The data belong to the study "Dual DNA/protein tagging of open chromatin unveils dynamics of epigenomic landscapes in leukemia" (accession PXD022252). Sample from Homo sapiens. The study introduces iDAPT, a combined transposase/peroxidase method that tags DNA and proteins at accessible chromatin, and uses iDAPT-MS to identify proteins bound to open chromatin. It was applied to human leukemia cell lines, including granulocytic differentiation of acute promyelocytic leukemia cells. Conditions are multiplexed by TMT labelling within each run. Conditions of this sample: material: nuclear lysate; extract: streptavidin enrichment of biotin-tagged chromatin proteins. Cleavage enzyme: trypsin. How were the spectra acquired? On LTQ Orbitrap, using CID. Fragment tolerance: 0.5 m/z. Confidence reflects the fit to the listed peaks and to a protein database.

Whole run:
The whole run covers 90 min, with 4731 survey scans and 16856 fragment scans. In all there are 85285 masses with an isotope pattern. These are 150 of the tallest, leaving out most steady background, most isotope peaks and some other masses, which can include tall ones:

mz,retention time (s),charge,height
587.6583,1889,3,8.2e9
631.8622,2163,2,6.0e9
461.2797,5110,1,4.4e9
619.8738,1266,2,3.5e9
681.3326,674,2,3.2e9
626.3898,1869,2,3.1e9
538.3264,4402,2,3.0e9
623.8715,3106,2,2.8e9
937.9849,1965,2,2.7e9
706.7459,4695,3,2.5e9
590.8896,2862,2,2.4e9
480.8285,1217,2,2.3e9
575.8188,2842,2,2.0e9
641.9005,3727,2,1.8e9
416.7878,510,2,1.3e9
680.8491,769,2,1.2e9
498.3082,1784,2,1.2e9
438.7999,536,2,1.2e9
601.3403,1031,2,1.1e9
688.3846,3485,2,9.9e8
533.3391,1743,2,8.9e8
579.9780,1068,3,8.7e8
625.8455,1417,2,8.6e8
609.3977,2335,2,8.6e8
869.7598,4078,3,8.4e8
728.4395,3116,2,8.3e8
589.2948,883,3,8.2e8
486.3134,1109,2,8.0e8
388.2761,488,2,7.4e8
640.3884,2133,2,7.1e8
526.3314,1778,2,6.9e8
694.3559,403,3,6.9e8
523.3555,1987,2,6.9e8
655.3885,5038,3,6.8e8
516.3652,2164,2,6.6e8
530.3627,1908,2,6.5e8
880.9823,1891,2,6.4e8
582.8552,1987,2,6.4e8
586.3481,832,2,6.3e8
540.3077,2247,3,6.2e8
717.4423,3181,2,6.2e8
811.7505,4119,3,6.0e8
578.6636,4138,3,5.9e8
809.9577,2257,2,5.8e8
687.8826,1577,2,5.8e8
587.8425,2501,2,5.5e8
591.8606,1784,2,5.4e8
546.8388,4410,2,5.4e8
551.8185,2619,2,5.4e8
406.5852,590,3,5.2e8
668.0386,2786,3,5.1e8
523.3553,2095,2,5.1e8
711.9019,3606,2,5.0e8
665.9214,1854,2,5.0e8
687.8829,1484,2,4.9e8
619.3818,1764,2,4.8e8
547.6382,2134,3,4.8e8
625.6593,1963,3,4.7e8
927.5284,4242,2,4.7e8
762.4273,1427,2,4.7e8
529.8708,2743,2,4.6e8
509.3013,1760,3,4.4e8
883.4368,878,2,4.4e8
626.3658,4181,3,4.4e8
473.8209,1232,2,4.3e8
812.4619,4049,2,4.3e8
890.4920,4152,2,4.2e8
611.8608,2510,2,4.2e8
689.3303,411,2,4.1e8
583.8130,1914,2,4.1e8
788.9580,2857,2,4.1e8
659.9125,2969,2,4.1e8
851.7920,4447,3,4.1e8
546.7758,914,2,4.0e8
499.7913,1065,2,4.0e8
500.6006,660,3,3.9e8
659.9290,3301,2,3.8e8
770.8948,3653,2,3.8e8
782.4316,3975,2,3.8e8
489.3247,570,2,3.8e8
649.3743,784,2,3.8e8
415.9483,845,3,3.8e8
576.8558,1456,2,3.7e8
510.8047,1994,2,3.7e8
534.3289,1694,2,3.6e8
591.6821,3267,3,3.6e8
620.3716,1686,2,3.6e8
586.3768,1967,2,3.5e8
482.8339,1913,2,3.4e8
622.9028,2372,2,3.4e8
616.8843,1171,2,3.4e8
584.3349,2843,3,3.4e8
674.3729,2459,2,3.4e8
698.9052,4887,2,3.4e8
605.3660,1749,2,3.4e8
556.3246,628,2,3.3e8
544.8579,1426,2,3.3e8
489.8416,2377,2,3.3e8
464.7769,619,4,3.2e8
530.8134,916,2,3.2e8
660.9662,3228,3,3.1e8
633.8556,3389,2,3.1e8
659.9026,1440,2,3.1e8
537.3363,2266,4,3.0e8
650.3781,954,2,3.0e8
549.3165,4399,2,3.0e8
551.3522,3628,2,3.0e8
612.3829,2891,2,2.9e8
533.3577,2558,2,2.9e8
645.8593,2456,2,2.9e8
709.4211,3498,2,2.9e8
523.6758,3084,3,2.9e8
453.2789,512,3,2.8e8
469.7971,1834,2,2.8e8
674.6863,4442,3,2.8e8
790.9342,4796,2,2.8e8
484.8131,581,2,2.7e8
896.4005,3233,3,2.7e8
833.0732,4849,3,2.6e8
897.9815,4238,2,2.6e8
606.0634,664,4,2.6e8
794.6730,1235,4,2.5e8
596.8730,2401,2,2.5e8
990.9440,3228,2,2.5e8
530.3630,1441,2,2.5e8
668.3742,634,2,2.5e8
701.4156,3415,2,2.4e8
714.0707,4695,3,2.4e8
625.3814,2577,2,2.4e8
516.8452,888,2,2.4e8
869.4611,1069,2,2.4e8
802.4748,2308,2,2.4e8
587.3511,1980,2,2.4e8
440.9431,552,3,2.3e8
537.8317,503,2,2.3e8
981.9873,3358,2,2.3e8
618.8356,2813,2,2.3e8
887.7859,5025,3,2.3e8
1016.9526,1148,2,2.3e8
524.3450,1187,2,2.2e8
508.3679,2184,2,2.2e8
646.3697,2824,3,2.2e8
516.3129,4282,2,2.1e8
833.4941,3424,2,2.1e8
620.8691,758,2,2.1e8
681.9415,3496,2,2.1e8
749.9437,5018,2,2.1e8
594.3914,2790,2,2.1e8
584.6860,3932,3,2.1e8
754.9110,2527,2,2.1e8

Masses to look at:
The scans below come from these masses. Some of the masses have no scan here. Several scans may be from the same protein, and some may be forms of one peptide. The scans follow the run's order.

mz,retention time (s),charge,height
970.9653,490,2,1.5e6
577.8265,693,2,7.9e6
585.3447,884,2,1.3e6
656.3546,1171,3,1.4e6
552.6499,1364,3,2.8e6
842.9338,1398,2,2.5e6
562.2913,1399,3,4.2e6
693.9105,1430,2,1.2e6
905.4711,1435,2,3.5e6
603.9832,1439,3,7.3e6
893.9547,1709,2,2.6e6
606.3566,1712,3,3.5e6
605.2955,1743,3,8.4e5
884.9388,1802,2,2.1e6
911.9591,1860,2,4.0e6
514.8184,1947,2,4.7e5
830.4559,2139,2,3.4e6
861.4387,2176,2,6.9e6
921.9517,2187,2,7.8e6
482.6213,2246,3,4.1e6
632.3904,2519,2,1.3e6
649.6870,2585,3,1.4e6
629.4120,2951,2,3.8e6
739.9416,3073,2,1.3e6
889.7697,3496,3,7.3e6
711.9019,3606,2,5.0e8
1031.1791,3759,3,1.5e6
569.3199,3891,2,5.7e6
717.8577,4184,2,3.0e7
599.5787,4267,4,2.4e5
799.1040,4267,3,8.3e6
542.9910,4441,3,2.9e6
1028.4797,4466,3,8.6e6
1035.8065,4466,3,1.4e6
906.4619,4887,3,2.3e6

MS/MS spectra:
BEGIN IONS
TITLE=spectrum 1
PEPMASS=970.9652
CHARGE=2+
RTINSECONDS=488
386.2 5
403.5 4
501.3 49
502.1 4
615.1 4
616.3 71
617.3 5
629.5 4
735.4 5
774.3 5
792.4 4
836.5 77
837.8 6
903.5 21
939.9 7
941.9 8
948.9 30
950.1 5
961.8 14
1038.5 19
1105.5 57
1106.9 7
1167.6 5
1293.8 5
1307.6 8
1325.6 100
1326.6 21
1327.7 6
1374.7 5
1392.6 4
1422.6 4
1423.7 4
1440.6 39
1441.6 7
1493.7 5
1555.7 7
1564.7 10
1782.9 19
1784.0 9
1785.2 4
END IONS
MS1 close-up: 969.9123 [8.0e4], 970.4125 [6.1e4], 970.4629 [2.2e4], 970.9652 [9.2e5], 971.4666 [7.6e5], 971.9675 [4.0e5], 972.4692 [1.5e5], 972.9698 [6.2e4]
Marked peaks: y_7 (735.4), y_8 +T (836.5), y_10 +SD (1038.5), y_11 +E (1167.6), y_13 +GT (1325.6), y_14 +D (1440.6), y_15 +D (1555.7), b_2 +[TMT6plex]-GV (386.2), b_3 +D (501.3), b_4 +D (616.3), b_6 +GT (774.3), b_7 +E (903.5), b_9 +SD (1105.5), b_12 +TSV (1392.6), b_13 +T (1493.7), b_14 +A (1564.7), y_13-H2O (1307.6), y_14-H2O (1422.6), b_12-H2O (1374.7), parent-H2O++ (961.8), b_4 isotope (617.3), y_13 isotope (1326.6), y_14 isotope (1441.6)
Call: [TMT6plex]-GVDDGTESDTSVTATTR
Confidence: secure
Runners-up: none in contention

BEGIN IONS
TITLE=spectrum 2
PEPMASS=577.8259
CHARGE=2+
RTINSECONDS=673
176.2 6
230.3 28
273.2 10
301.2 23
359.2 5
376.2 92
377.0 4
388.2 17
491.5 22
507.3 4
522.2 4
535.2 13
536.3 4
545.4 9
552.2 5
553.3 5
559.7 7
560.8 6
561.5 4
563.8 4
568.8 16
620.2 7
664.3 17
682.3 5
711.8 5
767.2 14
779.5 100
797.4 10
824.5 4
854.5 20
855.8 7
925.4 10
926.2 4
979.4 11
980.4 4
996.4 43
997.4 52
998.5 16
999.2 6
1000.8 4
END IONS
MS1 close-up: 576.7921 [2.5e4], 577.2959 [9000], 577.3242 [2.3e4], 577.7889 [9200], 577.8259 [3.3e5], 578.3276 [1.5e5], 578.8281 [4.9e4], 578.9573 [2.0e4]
Marked peaks: y_3 +SNR (376.2), y_7 (854.5), b_1 +[TMT6plex]-A (301.2), b_4 +LHL (664.3), b_5 +D (779.5), y_3-NH3 (359.2), a_1 (273.2), parent-H2O++ (568.8)
Call: [TMT6plex]-ALHLDSNR
Confidence: probable
Runners-up: none in contention

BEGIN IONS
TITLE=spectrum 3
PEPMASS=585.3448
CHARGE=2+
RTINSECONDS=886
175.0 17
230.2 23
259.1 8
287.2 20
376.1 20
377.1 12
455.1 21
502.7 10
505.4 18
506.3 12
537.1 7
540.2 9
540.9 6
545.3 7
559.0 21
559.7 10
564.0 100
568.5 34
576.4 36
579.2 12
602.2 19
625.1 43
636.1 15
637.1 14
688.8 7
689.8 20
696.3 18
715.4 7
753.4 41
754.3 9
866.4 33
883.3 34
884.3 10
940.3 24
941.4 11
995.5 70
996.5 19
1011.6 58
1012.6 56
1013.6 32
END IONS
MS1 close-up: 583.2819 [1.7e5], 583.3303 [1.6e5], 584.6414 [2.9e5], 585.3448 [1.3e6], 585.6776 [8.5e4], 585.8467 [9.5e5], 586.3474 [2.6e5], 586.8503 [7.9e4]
Marked peaks: y_1 +R (175.0), y_5 (545.3), y_6 +G (602.2), y_7 +L (715.4), y_9 +PA (883.3), b_1 +[TMT6plex]-G (287.2), b_3 +PA (455.1), b_4 +L (568.5), b_5 +G (625.1), b_6 +A (696.3), b_7 +G (753.4), b_8 +I (866.4), b_9 +E (995.5), a_1 (259.1), a_4 (540.2), parent-H2O++ (576.4), b_7 isotope (754.3), y_9 isotope (884.3), b_9 isotope (996.5)
Call: [TMT6plex]-GPALGAGIER
Confidence: secure
Runners-up: none in contention

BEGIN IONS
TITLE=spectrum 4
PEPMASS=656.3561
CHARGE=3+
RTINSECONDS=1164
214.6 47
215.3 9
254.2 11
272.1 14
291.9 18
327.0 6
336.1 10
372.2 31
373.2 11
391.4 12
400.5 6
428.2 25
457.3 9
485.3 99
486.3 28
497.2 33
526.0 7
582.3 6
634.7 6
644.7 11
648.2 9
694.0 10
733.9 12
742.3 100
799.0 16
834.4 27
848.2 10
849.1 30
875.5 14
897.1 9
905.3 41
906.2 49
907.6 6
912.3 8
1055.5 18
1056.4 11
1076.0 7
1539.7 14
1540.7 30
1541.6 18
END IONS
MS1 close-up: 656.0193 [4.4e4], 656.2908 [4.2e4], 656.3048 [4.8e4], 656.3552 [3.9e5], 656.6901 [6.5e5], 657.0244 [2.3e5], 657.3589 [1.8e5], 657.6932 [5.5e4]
Marked peaks: y_2 +PR (272.1), y_3 +R (428.2), y_3++ (214.6), y_5++ +QD (336.1), y_6++ +E (400.5), y_10++ (644.7), y_12++ +PP (742.3), y_14++ +AI (834.4), b_2 +[TMT6plex]-AA (372.2), b_3 +I (485.3), b_4 +P (582.3), b_4++ (291.9), b_7 +PPV (875.5), b_12 (1539.7), b_13++ +R (848.2), b_14++ +P (897.1), y_2-H2O (254.2), y_7-NH3 (912.3), a_3 (457.3), b_2 isotope (373.2), b_3 isotope (486.3)
Call: [TMT6plex]-AAIPPPVYEEQDRPR
Confidence: secure
Runners-up: none in contention

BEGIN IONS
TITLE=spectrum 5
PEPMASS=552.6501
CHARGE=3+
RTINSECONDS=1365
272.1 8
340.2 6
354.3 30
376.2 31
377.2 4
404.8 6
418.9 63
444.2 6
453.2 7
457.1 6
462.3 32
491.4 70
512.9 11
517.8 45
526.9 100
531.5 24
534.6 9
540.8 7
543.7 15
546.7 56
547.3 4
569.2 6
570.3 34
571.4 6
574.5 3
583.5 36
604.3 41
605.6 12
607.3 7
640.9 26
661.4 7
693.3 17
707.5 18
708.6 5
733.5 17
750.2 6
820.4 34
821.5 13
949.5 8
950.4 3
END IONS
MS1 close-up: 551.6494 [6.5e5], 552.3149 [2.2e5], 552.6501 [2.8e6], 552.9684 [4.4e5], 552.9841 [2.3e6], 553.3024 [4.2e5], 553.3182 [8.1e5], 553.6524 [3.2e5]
Marked peaks: y_1 +K[TMT6plex] (376.2), y_2 +D (491.4), y_3 +I (604.3), y_4 +E (733.5), y_5 +S (820.4), y_6 +E (949.5), y_7++ +H (543.7), b_2 +[TMT6plex]-NI (457.1), b_3 +L (570.3), b_4 +H (707.5), b_4++ (354.3), b_5++ +E (418.9), b_6++ +S (462.3), b_7++ +E (526.9), b_8++ +I (583.5), b_9++ +D (640.9), b_6-H2O++ (453.2), b_7-H2O++ (517.8), parent-H2O+++ (546.7), y_1 isotope (377.2), b_3 isotope (571.4), b_4 isotope (708.6), y_5 isotope (821.5), y_6 isotope (950.4)
Call: [TMT6plex]-NILHESEIDK[TMT6plex]
Confidence: secure
Runners-up: none in contention

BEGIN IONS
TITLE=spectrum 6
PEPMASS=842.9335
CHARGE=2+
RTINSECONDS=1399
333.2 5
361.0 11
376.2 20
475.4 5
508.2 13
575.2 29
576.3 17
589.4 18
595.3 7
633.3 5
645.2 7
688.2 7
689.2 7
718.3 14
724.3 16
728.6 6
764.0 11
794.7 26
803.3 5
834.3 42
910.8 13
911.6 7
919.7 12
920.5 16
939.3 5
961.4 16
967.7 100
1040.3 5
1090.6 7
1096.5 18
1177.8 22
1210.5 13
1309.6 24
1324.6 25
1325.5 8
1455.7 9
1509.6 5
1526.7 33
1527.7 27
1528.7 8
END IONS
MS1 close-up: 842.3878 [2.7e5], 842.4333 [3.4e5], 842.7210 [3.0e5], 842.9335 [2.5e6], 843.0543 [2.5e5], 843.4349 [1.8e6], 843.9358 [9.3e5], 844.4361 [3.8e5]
Marked peaks: y_1 +K[TMT6plex] (376.2), y_2 +V (475.4), y_3 +N (589.4), y_4 +E (718.3), y_6 +NE (961.4), y_7 +E (1090.6), y_9 +FS (1324.6), b_1 +[TMT6plex]-M (361.0), b_2 +F (508.2), b_3 +S (595.3), b_4 +E (724.3), b_7 +NEE (1096.5), b_8 +N (1210.5), b_9 +V (1309.6), a_1 (333.2), parent-H2O++ (834.3), y_9 isotope (1325.5)
Call: [TMT6plex]-MFSENEENVK[TMT6plex]
Confidence: secure
Runners-up: none in contention

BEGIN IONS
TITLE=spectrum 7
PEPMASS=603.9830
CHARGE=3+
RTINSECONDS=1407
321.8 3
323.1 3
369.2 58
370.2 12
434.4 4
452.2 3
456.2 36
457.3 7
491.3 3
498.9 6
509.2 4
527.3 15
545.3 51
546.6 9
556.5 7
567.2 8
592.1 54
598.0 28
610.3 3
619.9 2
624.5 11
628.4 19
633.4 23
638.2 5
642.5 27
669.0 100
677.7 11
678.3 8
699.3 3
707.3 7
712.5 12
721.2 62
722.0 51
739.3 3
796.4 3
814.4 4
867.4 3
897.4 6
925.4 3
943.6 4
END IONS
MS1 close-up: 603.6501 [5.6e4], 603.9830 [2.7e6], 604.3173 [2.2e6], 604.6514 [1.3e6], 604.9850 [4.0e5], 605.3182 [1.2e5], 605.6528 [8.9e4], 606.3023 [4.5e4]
Marked peaks: y_3 +PPR (369.2), y_4 +S (456.2), y_5 +A (527.3), y_6 +T (628.4), y_7 +A (699.3), y_8 +D (814.4), b_3 +[TMT6plex]-MAL (545.3), b_5 +PP (739.3), b_6 +Q (867.4), b_7++ +E (498.9), b_9++ +DA (592.1), b_11++ +TA (677.7), b_12++ +S (721.2), y_5-H2O (509.2), y_6-H2O (610.3), y_8-H2O (796.4), b_11-H2O++ (669.0), b_12-H2O++ (712.5), y_12-H2O++ or b_4-H2O (624.5), y_12++ or b_10-H2O++ (633.4), b_10++ or b_4 (642.5), parent-H2O+++ (598.0), y_3 isotope (370.2), y_4 isotope (457.3)
Call: [TMT6plex]-MALPPQEDATASPPR
Confidence: secure
Runners-up: none in contention

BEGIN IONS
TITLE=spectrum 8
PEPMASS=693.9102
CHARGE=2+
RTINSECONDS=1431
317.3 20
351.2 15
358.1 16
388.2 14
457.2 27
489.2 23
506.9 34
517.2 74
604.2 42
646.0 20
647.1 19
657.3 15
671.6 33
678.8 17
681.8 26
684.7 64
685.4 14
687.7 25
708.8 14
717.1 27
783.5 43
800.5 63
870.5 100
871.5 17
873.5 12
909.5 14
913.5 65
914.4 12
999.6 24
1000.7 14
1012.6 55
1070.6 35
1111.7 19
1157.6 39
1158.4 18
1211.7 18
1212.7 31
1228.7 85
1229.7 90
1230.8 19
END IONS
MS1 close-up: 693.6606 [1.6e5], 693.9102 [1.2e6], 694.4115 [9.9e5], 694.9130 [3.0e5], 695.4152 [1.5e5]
Marked peaks: y_7 (783.5), y_8 +S (870.5), y_9 +E (999.6), y_10 +A (1070.6), b_1 +[TMT6plex]-S (317.3), b_2 +A (388.2), b_3 +E (517.2), b_4 +S (604.2), b_6 +PV (800.5), b_7 +L (913.5), b_8 +V (1012.6), b_9 +V (1111.7), b_10 +T (1212.7), y_3-NH3 (358.1), y_4-NH3 (457.2), a_3 (489.2), parent-H2O++ (684.7), y_8 isotope (871.5), b_7 isotope (914.4), y_9 isotope (1000.7)
Call: [TMT6plex]-SAESPVLVVTR
Confidence: secure
Runners-up: none in contention

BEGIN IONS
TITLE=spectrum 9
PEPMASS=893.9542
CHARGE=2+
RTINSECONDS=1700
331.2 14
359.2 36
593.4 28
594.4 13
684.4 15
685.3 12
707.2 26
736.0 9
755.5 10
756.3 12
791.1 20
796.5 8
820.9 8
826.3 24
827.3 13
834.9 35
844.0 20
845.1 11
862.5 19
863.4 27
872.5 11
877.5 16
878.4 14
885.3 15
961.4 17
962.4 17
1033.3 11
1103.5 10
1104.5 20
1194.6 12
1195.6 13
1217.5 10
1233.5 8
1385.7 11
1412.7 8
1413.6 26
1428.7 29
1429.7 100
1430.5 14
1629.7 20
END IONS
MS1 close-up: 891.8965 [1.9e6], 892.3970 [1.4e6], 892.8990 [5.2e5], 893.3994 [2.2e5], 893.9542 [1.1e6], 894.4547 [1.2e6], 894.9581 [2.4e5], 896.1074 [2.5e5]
Marked peaks: none made
Call: unidentified

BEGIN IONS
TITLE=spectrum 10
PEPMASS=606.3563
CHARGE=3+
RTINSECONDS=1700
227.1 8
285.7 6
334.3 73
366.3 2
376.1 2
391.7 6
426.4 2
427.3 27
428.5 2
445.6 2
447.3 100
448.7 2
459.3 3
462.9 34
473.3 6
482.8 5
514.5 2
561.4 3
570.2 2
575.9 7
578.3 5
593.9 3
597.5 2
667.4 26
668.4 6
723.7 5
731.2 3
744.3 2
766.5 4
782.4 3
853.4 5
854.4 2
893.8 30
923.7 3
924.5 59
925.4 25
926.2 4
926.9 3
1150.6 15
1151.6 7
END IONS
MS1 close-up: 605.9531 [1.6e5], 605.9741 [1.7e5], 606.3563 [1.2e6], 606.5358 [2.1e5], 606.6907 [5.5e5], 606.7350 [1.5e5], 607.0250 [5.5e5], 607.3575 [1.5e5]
Marked peaks: y_1 +K[TMT6plex] (376.1), y_2 +P (473.3), y_3++ +P (285.7), y_4 +P (667.4), y_4++ (334.3), y_6++ +PE (447.3), y_7++ +A (482.8), b_6 (782.4), b_7 +A (853.4), b_7++ (427.3), b_8 +A (924.5), b_8++ (462.9), b_10 +PE (1150.6), b_10++ (575.9), y_4 isotope (668.4), b_7 isotope (854.4), b_8 isotope (925.4), b_10 isotope (1151.6)
Call: [TMT6plex]-VVPAGEAAPEPPPK[TMT6plex]
Confidence: secure
Runners-up: none in contention

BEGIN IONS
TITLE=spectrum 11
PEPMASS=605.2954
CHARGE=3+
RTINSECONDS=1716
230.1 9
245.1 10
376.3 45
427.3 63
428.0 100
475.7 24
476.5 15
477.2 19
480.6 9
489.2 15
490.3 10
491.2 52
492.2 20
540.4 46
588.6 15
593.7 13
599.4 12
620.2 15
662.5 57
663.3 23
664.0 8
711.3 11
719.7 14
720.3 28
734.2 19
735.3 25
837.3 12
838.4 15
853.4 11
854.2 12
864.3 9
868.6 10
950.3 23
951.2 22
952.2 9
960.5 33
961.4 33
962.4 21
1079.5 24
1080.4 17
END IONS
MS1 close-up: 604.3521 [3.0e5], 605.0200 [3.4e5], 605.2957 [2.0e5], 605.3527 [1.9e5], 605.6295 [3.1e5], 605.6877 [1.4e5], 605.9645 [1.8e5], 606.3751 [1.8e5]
Marked peaks: y_1 +K[TMT6plex] (376.3), y_2 +D (491.2), y_4 +DE (735.3), y_5 +E (864.3), y_6++ +I (489.2), b_5 (837.3), b_6 +I (950.3), b_6++ (475.7), b_7 +E (1079.5), b_7++ (540.4), b_9++ +DE (662.5), y_3 or y_8++ (620.2), parent-H2O+++ (599.4), y_2 isotope (492.2), b_7 isotope (1080.4)
Call: [TMT6plex]-ESEFDIEDEDK[TMT6plex]
Confidence: secure
Runners-up: none in contention

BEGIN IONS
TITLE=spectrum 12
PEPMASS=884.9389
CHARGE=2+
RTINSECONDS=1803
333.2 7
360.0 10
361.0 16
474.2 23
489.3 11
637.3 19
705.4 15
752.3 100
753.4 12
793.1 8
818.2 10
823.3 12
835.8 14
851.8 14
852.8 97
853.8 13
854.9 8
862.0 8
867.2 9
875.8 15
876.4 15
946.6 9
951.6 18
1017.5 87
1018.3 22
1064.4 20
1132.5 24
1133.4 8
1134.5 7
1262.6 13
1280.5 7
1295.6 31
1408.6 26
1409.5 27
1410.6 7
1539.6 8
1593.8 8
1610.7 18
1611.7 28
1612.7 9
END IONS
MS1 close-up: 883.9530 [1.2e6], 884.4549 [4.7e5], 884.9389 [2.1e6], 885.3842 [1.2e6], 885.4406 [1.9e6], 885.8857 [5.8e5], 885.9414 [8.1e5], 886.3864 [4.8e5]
Marked peaks: y_3 +QGR (360.0), y_4 +E (489.3), y_7 +LSE (818.2), y_8 +Q (946.6), y_9 +A (1017.5), y_10 +D (1132.5), y_11 +Y (1295.6), y_12 +L (1408.6), b_1 +[TMT6plex]-M (361.0), b_2 +L (474.2), b_3 +Y (637.3), b_4 +D (752.3), b_5 +A (823.3), b_6 +Q (951.6), b_7 +L (1064.4), b_9 +SE (1280.5), b_10 +E (1409.5), b_9-H2O (1262.6), a_1 (333.2), parent-H2O++ (875.8), b_4 isotope (753.4), y_9 isotope (1018.3), y_10 isotope (1133.4), b_10 isotope (1410.6)
Call: [TMT6plex]-MLYDAQLSEEQGR
Confidence: secure
Runners-up: none in contention

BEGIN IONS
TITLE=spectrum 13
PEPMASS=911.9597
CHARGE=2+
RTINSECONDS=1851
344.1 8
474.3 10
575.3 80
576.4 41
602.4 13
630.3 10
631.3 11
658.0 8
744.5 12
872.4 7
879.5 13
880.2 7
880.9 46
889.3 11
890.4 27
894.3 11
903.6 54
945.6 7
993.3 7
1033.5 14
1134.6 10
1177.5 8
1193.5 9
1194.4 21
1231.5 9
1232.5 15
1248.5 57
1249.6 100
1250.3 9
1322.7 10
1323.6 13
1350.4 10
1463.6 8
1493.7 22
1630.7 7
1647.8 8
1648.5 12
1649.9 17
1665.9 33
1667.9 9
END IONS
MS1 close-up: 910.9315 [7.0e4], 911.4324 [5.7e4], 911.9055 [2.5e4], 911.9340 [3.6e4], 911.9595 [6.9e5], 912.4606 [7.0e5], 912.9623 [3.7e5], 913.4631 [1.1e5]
Marked peaks: y_3 +LWR (474.3), y_4 +T (575.3), y_10 (1193.5), y_11 +E (1322.7), b_4 (630.3), b_5 +N (744.5), b_7 +SN (945.6), b_10 +STD (1248.5), b_13 +TLW (1648.5), y_2-NH3 (344.1), b_10-NH3 (1231.5), b_13-H2O (1630.7), a_4 (602.4), y_4 isotope (576.4)
Call: [TMT6plex]-TGLENSNSTDTLWR
Confidence: secure
Runners-up: none in contention

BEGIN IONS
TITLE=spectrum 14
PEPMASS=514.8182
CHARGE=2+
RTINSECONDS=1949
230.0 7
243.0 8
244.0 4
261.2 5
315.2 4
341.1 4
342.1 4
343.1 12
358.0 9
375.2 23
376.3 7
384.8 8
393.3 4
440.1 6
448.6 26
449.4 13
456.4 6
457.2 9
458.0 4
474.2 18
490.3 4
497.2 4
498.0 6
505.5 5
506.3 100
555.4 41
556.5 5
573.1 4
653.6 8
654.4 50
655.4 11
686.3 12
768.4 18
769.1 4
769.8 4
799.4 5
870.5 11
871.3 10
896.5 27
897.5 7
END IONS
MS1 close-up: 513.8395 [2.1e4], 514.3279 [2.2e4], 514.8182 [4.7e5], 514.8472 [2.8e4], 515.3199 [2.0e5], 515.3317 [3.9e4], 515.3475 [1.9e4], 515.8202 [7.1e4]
Marked peaks: y_2 +QN (261.2), y_3 +N (375.2), y_4 +V (474.2), y_5 +V (573.1), y_6 +I (686.3), b_1 +[TMT6plex]-L (343.1), b_2 +I (456.4), b_3 +V (555.4), b_4 +V (654.4), b_5 +N (768.4), b_6 +Q (896.5), y_2-H2O (243.0), y_3-NH3 (358.0), y_4-NH3 (457.2), a_1 (315.2), y_3 isotope (376.3), y_4-NH3 isotope (458.0), b_3 isotope (556.5), b_4 isotope (655.4), b_6 isotope (897.5)
Call: [TMT6plex]-LIVVNQN
Confidence: probable
Runners-up: none in contention

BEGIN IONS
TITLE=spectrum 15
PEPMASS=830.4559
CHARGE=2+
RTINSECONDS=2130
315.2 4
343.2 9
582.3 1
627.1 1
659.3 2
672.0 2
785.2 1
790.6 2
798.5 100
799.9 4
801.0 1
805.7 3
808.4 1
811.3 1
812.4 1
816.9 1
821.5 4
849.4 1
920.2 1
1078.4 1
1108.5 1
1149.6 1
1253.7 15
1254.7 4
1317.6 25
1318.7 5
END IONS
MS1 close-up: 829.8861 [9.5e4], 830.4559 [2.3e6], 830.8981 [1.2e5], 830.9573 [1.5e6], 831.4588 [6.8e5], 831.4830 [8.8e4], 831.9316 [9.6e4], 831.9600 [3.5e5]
Marked peaks: y_14 (1317.6), b_1 +[TMT6plex]-I (343.2), b_4 +PAA (582.3), parent-H2O++ (821.5), y_14 isotope (1318.7)
Call: [TMT6plex]-IPAASAAAM[Oxidation]NLASAR
Confidence: probable
Runners-up: none in contention

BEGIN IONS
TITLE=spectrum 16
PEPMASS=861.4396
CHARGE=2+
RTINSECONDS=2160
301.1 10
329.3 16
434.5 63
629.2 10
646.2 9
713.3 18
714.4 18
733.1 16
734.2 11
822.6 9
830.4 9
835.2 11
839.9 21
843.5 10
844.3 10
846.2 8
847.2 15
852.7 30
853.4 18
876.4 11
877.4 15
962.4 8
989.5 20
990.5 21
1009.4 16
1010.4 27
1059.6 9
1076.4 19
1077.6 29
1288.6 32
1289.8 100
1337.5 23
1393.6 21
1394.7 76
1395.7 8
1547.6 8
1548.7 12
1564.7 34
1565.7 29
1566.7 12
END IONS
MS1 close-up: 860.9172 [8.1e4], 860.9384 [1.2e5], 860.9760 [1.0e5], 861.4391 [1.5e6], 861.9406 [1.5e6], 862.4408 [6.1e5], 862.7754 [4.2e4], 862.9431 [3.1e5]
Marked peaks: y_3 +MQR (434.5), y_5 +PD (646.2), y_6 +S (733.1), y_7 +L (846.2), y_8 +Y (1009.4), y_12 (1393.6), b_1 +[TMT6plex]-V (329.3), b_5 (713.3), b_6 +Y (876.4), b_7 +L (989.5), b_8 +S (1076.4), b_10 +PD (1288.6), b_12 +MQ (1547.6), y_5-NH3 (629.2), a_1 (301.1), parent-H2O++ (852.7)
Call: [TMT6plex]-VGPTEYLSPDMQR
Confidence: secure
Runners-up: none in contention

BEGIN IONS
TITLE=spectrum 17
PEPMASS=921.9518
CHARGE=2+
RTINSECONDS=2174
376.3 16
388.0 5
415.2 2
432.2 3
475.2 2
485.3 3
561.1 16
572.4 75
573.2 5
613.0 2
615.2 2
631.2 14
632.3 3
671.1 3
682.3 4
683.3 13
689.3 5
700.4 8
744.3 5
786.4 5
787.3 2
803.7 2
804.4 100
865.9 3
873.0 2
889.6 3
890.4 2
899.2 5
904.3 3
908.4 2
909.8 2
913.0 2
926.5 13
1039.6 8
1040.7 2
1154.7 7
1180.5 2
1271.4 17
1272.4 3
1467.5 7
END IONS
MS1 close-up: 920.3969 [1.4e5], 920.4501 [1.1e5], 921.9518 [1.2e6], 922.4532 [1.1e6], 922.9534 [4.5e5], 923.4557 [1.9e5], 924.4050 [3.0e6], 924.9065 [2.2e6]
Marked peaks: y_1 +K[TMT6plex] (376.3), y_2 +V (475.2), y_3 +P (572.4), y_4 +Q (700.4), y_6 +PE (926.5), y_7 +L (1039.6), y_8 +D (1154.7), b_3 +[Acetyl]-MEE (432.2), b_4 +E (561.1), b_5 +Q (689.3), b_6 +D (804.4), b_10 (1271.4), b_12 +PV (1467.5), y_4-NH3 (683.3), b_5-H2O (671.1), b_6-H2O (786.4), b_7-H2O (899.2), parent-H2O++ (913.0), y_3 isotope (573.2), y_7 isotope (1040.7), b_10 isotope (1272.4)
Call: [Acetyl]-MEEEQDLPEQPVK[TMT6plex]
Confidence: secure
Runners-up: none in contention

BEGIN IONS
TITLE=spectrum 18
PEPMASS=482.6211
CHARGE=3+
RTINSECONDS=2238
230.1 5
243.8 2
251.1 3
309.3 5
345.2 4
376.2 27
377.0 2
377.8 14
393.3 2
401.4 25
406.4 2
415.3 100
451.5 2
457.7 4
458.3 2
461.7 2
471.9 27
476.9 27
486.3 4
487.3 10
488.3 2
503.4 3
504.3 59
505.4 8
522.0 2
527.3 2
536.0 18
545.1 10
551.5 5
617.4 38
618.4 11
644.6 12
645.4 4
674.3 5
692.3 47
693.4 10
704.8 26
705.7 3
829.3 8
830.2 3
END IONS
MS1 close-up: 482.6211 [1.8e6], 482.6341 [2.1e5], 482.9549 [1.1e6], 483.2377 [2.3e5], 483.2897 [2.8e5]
Marked peaks: y_1 +K[TMT6plex] (376.2), y_2 +Q (504.3), y_3 +L (617.4), y_3++ (309.3), y_4++ +H (377.8), y_7++ +ISF (551.5), b_1 +[TMT6plex]-D (345.2), b_2 +I (458.3), b_3 +S (545.1), b_4 +F (692.3), b_5 +H (829.3), b_5++ (415.3), b_6++ +L (471.9), b_7++ +Q (536.0), y_2-NH3 (487.3), b_4-H2O (674.3), parent-H2O+++ (476.9), y_2-NH3 isotope (488.3), y_2 isotope (505.4), y_3 isotope (618.4), b_4 isotope (693.4), b_5 isotope (830.2)
Call: [TMT6plex]-DISFHLQK[TMT6plex]
Confidence: secure
Runners-up: none in contention

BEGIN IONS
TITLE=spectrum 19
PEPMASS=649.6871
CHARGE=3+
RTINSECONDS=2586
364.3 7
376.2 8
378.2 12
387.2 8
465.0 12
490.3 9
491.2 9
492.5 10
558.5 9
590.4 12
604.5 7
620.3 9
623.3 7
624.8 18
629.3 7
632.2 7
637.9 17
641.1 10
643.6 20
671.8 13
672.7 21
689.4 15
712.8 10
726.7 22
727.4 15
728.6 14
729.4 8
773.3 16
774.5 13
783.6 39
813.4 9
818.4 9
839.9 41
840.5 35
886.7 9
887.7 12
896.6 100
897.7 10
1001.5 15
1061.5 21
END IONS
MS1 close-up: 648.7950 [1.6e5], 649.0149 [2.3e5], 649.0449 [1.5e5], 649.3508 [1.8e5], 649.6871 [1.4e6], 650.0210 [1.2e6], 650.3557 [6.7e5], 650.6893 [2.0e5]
Marked peaks: y_5 (632.2), y_6 +G (689.4), y_7 +E (818.4), y_9 +DQ (1061.5), b_5 (773.3), b_7 +LD (1001.5), b_11++ (726.7), b_12++ +I (783.6), b_13++ +I (839.9), b_14++ +L (896.6), y_3-H2O (364.3), y_11-H2O++ (629.3), parent-H2O+++ (643.6)
Call: [TMT6plex]-LTNNTLDQEGHIILH
Confidence: secure
Runners-up: none in contention

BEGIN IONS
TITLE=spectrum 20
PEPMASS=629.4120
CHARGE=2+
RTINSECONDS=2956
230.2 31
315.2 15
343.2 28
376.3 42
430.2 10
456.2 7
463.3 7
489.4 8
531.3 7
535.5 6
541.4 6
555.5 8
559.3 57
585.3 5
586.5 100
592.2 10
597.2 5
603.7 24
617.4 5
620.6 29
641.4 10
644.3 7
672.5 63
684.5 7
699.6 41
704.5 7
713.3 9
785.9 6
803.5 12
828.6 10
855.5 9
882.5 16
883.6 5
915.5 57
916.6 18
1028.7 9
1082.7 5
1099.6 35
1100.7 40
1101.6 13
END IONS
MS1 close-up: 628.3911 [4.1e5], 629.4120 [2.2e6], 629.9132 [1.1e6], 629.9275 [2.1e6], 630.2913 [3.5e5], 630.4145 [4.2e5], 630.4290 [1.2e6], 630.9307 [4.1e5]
Marked peaks: y_1 +K[TMT6plex] (376.3), y_2 +L (489.4), y_3 +P (586.5), y_4 +L (699.6), y_5 +E (828.6), y_6 +S (915.5), b_1 +[TMT6plex]-I (343.2), b_2 +S (430.2), b_3 +E (559.3), b_4 +L (672.5), b_6 +PL (882.5), b_3-H2O (541.4), a_1 (315.2), a_3 (531.3), a_4 (644.3), parent-H2O++ (620.6), b_6 isotope (883.6), y_6 isotope (916.6)
Call: [TMT6plex]-ISELPLK[TMT6plex]
Confidence: secure
Runners-up: none in contention

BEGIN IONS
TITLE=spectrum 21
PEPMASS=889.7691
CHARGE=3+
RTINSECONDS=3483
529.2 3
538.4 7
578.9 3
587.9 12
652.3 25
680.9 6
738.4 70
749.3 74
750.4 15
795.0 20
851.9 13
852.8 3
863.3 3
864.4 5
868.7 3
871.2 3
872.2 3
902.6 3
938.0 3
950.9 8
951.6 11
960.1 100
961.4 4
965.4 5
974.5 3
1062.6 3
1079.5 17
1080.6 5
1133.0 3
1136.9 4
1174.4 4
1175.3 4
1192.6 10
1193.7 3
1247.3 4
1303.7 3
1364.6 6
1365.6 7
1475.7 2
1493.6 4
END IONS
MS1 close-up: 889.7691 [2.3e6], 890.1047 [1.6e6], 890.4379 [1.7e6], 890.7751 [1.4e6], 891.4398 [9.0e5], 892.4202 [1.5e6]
Marked peaks: y_5 (652.3), y_6 +P (749.3), y_7 +D (864.4), y_8 +T (965.4), y_9 +N (1079.5), y_10 +I (1192.6), y_12 +GD (1364.6), y_13 +E (1493.6), b_6 (974.5), b_7++ +T (538.4), b_9 +VE (1303.7), b_10++ +G (680.9), b_11 +D (1475.7), b_11++ (738.4), b_12++ +I (795.0), b_13++ +N (851.9), b_14++ +T (902.6), b_15++ +D (960.1), b_20++ (1247.3), b_8++ or y_10-H2O++ (587.9), y_6 isotope (750.4), y_9 isotope (1080.6), y_10 isotope (1193.7)
Call: [TMT6plex]-REVSSWTVEGDINTDPWAGYR
Confidence: secure
Runners-up: none in contention

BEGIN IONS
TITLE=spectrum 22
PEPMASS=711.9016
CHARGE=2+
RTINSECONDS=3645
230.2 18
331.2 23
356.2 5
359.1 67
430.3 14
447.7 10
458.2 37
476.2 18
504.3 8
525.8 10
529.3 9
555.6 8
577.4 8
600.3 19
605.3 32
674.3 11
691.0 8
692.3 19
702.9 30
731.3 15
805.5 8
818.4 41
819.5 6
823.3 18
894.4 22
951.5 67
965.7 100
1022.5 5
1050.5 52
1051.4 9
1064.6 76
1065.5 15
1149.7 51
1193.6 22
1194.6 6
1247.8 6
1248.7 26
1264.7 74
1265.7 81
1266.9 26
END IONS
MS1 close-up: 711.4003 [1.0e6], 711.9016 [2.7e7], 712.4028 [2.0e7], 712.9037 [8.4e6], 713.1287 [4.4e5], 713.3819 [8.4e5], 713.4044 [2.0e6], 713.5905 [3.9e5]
Marked peaks: y_5 (529.3), y_6 +A (600.3), y_7 +M (731.3), y_8 +S (818.4), y_9 +F (965.7), y_10 +V (1064.6), b_1 +[TMT6plex]-E (359.1), b_2 +V (458.2), b_3 +F (605.3), b_4 +S (692.3), b_5 +M (823.3), b_6 +A (894.4), b_7 +G (951.5), b_8 +V (1050.5), b_9 +V (1149.7), b_10 +V (1248.7), y_3-NH3 (356.2), b_4-H2O (674.3), b_5-H2O (805.5), a_1 (331.2), a_2 (430.3), a_3 (577.4), a_8 (1022.5), parent-H2O++ (702.9), y_8 isotope (819.5), b_8 isotope (1051.4), y_10 isotope (1065.5)
Call: [TMT6plex]-EVFSMAGVVVR
Confidence: secure
Runners-up: none in contention

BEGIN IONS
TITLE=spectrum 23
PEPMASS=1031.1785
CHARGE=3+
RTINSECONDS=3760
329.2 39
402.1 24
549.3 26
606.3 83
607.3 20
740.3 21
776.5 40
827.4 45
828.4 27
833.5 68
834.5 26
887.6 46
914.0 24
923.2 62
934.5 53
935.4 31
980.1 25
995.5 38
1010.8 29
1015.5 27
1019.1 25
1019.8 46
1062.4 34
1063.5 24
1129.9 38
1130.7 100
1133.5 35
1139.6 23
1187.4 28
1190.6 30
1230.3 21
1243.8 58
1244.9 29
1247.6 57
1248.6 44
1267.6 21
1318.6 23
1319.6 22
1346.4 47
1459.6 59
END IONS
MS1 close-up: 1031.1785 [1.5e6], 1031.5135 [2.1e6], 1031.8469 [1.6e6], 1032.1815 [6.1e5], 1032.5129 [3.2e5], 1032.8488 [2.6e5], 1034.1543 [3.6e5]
Marked peaks: y_3 +NLR (402.1), y_4 +F (549.3), y_5 +G (606.3), y_7 +GL (776.5), y_8 +G (833.5), y_9 +T (934.5), y_10 +Q (1062.4), y_11 +A (1133.5), y_12 +G (1190.6), y_13 +G (1247.6), y_14 +A (1318.6), b_1 +[TMT6plex]-V (329.2), b_5 (740.3), b_6 +S (827.4), b_8 +PA (995.5), b_10 +GS (1139.6), b_12 +GA (1267.6), b_16++ (887.6), b_17++ +A (923.2), b_19++ +GG (980.1), b_20++ +A (1015.5), b_22++ +QT (1129.9), b_24++ +GG (1187.4), b_25++ +L (1243.8), b_29++ (1459.6), b_17-H2O++ (914.0), y_5 isotope (607.3), b_6 isotope (828.4), y_8 isotope (834.5), y_9 isotope (935.4), y_10 isotope (1063.5), y_13 isotope (1248.6), y_14 isotope (1319.6)
Call: [TMT6plex]-VPADQSPAGSGAYEDVAGGAQTGGLGFNLR
Confidence: secure
Runners-up: none in contention

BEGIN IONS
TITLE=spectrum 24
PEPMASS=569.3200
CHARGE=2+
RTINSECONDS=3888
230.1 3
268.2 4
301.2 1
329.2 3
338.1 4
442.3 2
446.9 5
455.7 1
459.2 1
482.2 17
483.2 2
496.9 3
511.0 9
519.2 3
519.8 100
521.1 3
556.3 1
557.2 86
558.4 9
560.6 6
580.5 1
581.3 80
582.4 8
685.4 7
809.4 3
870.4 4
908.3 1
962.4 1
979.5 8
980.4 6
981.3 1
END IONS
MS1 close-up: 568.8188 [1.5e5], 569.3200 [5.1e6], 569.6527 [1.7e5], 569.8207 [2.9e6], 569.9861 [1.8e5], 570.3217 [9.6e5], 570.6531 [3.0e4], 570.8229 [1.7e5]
Marked peaks: none made
Call: no reliable match

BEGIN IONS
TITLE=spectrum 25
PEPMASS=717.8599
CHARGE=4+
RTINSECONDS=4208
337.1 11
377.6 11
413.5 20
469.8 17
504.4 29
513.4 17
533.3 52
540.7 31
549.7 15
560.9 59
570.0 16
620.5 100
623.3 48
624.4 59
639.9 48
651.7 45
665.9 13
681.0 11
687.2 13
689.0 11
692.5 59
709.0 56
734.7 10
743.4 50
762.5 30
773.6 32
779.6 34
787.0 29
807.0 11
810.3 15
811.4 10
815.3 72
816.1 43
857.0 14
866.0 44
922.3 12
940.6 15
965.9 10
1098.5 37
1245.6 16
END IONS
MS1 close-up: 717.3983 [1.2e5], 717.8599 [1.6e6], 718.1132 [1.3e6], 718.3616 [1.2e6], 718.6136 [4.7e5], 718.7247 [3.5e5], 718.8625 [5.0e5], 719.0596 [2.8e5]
Marked peaks: y_5 (533.3), y_7 +NY (810.3), y_12++ (624.4), y_14++ +GT[Phospho] (743.4), y_15++ +S (787.0), y_16++ +G (815.3), y_17++ +T (866.0), y_18++ +L (922.3), y_19++ +S (965.9), b_7++ (413.5), b_8++ +L (469.8), b_9++ +S (513.4), b_13++ (692.5), y_13-H3PO4++ (665.9), y_17-H2O++ (857.0), b_15-H3PO4++ (762.5)
Call: [TMT6plex]-TPAALAALSLTGSGT[Phospho]PPTAANYPSSSR
Confidence: favoured
Runners-up: [TMT6plex]-TPAALAALSLTGS[Phospho]GTPPTAANYPSSSR (outside chance); [TMT6plex]-TPAALAALS[Phospho]LTGSGTPPTAANYPSSSR (outside chance)
The peaks do not settle the modification site.

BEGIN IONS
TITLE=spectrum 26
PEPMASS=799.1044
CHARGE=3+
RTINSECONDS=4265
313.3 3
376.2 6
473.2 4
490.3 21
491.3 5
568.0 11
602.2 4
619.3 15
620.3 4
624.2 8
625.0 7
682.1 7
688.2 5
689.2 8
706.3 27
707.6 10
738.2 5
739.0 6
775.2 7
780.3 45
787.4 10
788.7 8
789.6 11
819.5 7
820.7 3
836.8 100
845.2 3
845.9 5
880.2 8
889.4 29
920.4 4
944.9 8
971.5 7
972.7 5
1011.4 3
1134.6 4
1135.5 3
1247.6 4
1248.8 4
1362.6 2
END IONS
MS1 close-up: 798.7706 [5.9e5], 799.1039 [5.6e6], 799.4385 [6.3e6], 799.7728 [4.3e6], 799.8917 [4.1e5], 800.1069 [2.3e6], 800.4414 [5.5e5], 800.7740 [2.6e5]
Marked peaks: y_1 +K[TMT6plex] (376.2), y_2 +N (490.3), y_3 +E (619.3), y_4 +S (706.3), y_5 +L (819.5), y_6 +T (920.4), b_5 (775.2), b_7 +PV (971.5), b_8 +Y (1134.6), b_8++ (568.0), b_9 +I (1247.6), b_9++ (624.2), b_10 +D (1362.6), b_14++ (889.4), y_2-NH3 (473.2), y_3-NH3 (602.2), y_4-NH3 (689.2), b_12-H2O++ (780.3), b_13-H2O++ (836.8), y_2 isotope (491.3), y_3 isotope (620.3), y_5 isotope (820.7), b_8 isotope (1135.5)
Call: [TMT6plex]-TVTDEPVYIDLTLSENK[TMT6plex]
Confidence: secure
Runners-up: none in contention

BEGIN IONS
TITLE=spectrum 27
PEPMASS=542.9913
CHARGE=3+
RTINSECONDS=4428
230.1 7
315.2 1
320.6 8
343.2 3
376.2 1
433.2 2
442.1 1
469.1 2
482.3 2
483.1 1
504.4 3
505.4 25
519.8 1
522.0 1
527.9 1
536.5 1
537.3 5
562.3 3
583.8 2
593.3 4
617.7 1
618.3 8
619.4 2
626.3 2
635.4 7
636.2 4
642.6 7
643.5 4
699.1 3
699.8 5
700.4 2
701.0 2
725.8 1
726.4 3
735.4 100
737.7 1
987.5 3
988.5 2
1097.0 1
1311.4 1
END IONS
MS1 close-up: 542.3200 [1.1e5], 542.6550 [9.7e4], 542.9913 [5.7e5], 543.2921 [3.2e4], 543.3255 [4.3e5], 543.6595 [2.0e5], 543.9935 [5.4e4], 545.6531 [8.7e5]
Marked peaks: y_2 +GK[TMT6plex] (433.2), y_3 +A (504.4), y_4 +N (618.3), y_9++ (593.3), y_10++ +V (642.6), b_1 +[TMT6plex]-L (343.2), b_7++ (505.4), b_8++ +N (562.3), parent-H2O+++ (537.3), y_4 isotope (619.4)
Call: [TMT6plex]-LVFLGLDNAGK[TMT6plex] plus a sodium ion in place of a proton (+21.982 Da), site not determined
Confidence: uncertain
Runners-up: none in contention

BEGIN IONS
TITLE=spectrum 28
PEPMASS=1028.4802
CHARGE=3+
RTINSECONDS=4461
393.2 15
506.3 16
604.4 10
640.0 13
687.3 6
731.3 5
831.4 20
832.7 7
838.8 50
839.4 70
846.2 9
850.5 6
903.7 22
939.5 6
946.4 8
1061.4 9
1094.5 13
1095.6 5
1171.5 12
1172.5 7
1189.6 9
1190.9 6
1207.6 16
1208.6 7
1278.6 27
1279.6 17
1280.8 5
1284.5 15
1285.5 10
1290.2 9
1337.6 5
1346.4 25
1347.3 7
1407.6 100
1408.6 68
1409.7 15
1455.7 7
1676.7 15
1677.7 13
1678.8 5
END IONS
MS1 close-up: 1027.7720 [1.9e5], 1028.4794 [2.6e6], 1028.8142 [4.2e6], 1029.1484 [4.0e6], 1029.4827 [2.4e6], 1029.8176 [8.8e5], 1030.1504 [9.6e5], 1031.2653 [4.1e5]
Marked peaks: y_3 +AFR (393.2), y_4 +I (506.3), y_7 +PDI (831.4), y_8 +D (946.4), y_9 +D (1061.4), y_10 +Q (1189.6), y_14 (1676.7), y_14++ (838.8), y_15++ +E (903.7), b_5 (687.3), b_6 +Y (850.5), b_8 +DE (1094.5), b_9 +L (1207.6), b_9++ (604.4), b_10 +A (1278.6), b_10++ (640.0), b_11 +E (1407.6), b_22++ (1346.4), b_24++ +AF (1455.7), y_10-H2O (1171.5), b_8 isotope (1095.6), b_9 isotope (1208.6), b_10 isotope (1279.6), b_11 isotope (1408.6), y_14 isotope (1677.7)
Call: [TMT6plex]-DAAAEYDELAEPQDFQDDPDIIAFR
Confidence: secure
Runners-up: none in contention

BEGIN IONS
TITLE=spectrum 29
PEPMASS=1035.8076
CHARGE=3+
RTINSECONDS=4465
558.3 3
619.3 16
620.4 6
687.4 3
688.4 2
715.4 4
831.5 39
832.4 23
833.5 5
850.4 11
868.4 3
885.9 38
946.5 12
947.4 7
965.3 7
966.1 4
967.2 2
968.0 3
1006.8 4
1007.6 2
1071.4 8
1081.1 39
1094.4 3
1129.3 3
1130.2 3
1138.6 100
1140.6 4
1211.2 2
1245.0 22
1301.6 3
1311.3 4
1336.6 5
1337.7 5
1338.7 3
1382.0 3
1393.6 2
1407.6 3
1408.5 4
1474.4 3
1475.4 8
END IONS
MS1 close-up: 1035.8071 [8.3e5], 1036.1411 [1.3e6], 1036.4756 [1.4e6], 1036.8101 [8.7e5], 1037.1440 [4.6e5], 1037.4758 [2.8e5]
Marked peaks: y_5 (619.3), y_7 +PD (831.5), y_8 +D (946.5), b_4 (558.3), b_5 +E (687.4), b_6 +Y (850.4), b_7 +D (965.3), b_8 +E (1094.4), b_11 +LAE (1407.6), y_23-H2O++ (1336.6), y_18++ or b_17-H2O++ (1071.4), y_5 isotope (620.4), y_7 isotope (832.4), b_7 isotope (966.1)
Call: [TMT6plex]-DAAAEYDELAEPQDFQDDPDIIAFR, carrying a sodium ion in place of a proton (+21.982 Da) at an undetermined site
Confidence: uncertain
Runners-up: none in contention

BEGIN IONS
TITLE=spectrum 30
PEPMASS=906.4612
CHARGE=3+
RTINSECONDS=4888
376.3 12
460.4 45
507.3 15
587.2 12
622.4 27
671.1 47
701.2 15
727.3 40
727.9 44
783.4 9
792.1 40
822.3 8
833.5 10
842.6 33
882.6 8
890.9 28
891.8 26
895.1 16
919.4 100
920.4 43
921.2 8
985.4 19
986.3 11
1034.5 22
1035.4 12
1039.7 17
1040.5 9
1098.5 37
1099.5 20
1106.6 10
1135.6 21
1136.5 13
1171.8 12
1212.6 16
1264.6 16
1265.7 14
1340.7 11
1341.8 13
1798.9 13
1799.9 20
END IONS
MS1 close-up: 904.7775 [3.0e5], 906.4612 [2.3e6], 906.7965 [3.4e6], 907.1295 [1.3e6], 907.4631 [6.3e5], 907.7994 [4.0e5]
Marked peaks: y_1 +K[TMT6plex] (376.3), y_2 +M (507.3), y_3 +D (622.4), y_5 +SL (822.3), y_6 +P (919.4), y_6++ (460.4), y_7 +D (1034.5), y_8 +T (1135.6), y_9 +E (1264.6), b_3 +[TMT6plex]-EDL (587.2), b_7 (985.4), b_8 +L (1098.5), b_9 +N (1212.6), b_10 +Q (1340.7), b_10++ (671.1), b_11++ +L (727.3), b_12++ +E (792.1), b_13++ +T (842.6), b_14 +D (1798.9), b_13-H2O++ (833.5), b_14-H2O++ (890.9), b_17-H2O++ (1039.7), b_12-H2O++ or b_12-NH3++ (783.4), b_19++ or y_19-NH3++ (1171.8), y_6 isotope (920.4), b_7 isotope (986.3), y_7 isotope (1035.4), b_8 isotope (1099.5), y_8 isotope (1136.5), y_9 isotope (1265.7)
Call: [TMT6plex]-EDLN[Ammonia-loss]GPFLNQLETDPSLDMK[TMT6plex]
Confidence: uncertain
Runners-up: [TMT6plex]-EDLNGPFLN[Ammonia-loss]QLETDPSLDMK[TMT6plex] (outside chance)
The peaks do not settle the modification site.

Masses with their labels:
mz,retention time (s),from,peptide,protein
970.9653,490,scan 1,[TMT6plex]-GVDDGTESDTSVTATTR,KMT2A
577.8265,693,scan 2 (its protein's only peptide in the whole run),[TMT6plex]-ALHLDSNR,LRFN1 (rests on one peptide)
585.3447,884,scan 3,[TMT6plex]-GPALGAGIER,HNRNPM
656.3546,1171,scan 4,[TMT6plex]-AAIPPPVYEEQDRPR,RBM17
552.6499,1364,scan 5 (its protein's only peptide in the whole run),[TMT6plex]-NILHESEIDK[TMT6plex],CWC22 (rests on one peptide)
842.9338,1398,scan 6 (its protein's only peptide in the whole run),[TMT6plex]-MFSENEENVK[TMT6plex],ATF7IP2 (rests on one peptide)
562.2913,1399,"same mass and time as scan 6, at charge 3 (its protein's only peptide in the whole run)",[TMT6plex]-MFSENEENVK[TMT6plex],ATF7IP2 (rests on one peptide)
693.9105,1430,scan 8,[TMT6plex]-SAESPVLVVTR,ZNF407
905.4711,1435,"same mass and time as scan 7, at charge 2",[TMT6plex]-MALPPQEDATASPPR,SRRM2
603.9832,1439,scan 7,[TMT6plex]-MALPPQEDATASPPR,SRRM2
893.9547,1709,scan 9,unassigned,-
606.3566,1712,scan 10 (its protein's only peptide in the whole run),[TMT6plex]-VVPAGEAAPEPPPK[TMT6plex],EXOC3L2 (rests on one peptide)
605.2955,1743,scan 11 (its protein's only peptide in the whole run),[TMT6plex]-ESEFDIEDEDK[TMT6plex],RBBP5 (rests on one peptide)
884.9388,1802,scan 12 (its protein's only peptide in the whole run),[TMT6plex]-MLYDAQLSEEQGR,AKAP9 (rests on one peptide)
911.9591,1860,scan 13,[TMT6plex]-TGLENSNSTDTLWR,MGA
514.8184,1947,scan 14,[TMT6plex]-LIVVNQN,KMT2A (or a close relative)
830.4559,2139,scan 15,[TMT6plex]-IPAASAAAM[Oxidation]NLASAR,SRRM2
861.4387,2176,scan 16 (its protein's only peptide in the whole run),[TMT6plex]-VGPTEYLSPDMQR,HOMEZ (rests on one peptide)
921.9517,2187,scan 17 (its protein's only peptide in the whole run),[Acetyl]-MEEEQDLPEQPVK[TMT6plex],EYA3 (rests on one peptide)
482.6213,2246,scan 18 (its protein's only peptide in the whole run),[TMT6plex]-DISFHLQK[TMT6plex],DTWD1 (rests on one peptide)
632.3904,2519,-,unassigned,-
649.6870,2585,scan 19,[TMT6plex]-LTNNTLDQEGHIILH,MGA
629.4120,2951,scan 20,[TMT6plex]-ISELPLK[TMT6plex],ZNF407
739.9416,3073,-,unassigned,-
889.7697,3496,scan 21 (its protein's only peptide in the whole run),[TMT6plex]-REVSSWTVEGDINTDPWAGYR,METAP1 (rests on one peptide)
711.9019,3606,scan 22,[TMT6plex]-EVFSMAGVVVR,HNRNPM
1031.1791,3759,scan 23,[TMT6plex]-VPADQSPAGSGAYEDVAGGAQTGGLGFNLR,PTPN18
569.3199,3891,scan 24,unassigned,-
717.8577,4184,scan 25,[TMT6plex]-TPAALAALSLTGSGT[Phospho]PPTAANYPSSSR (site uncertain),SRRM2
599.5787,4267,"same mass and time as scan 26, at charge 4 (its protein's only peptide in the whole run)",[TMT6plex]-TVTDEPVYIDLTLSENK[TMT6plex],WDR43 (rests on one peptide)
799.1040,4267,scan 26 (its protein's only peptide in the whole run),[TMT6plex]-TVTDEPVYIDLTLSENK[TMT6plex],WDR43 (rests on one peptide)
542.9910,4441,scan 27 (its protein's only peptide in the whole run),"[TMT6plex]-LVFLGLDNAGK[TMT6plex] plus a sodium ion in place of a proton (+21.982 Da), site not determined (only a guess)","SAR1A (or a close relative), if the peptide is right (rests on one peptide)"
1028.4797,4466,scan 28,[TMT6plex]-DAAAEYDELAEPQDFQDDPDIIAFR,DCTN4
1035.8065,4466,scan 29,[TMT6plex]-DAAAEYDELAEPQDFQDDPDIIAFR + a sodium ion in place of a proton (+21.982 Da) (site open) (only a guess),"DCTN4, if the peptide is right"
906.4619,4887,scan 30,[TMT6plex]-EDLN[Ammonia-loss]GPFLNQLETDPSLDMK[TMT6plex] (only a guess),"SRRM2, if the peptide is right"

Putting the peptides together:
- Scans 1 and 14: 2 peptides of Histone-lysine N-methyltransferase 2A (KMT2A, Q03164). These scans cover residues 2719-2735 and 3078-3084 of its 3969 residues. 1 of the peptides could also come from a close relative.
- Scans 3 and 22: 2 peptides of Heterogeneous nuclear ribonucleoprotein M (HNRNPM, P52272). These scans cover residues 222-232 and 597-606 of its 730 residues.
- Scans 7, 15 and 25: 3 peptides of Serine/arginine repetitive matrix protein 2 (SRRM2, Q9UQ35). These scans cover residues 1168-1182, 2232-2246 and 2302-2328 of its 2752 residues. Scan 30 may belong here too.
- Scans 8 and 20: 2 peptides of Zinc finger protein 407 (ZNF407, Q9C0G0). These scans cover residues 1259-1269 and 1386-1392 of its 2248 residues.
- Scans 13 and 19: 2 peptides of MAX gene-associated protein (MGA, Q8IWI9). These scans cover residues 181-195 and 2971-2984 of its 3065 residues.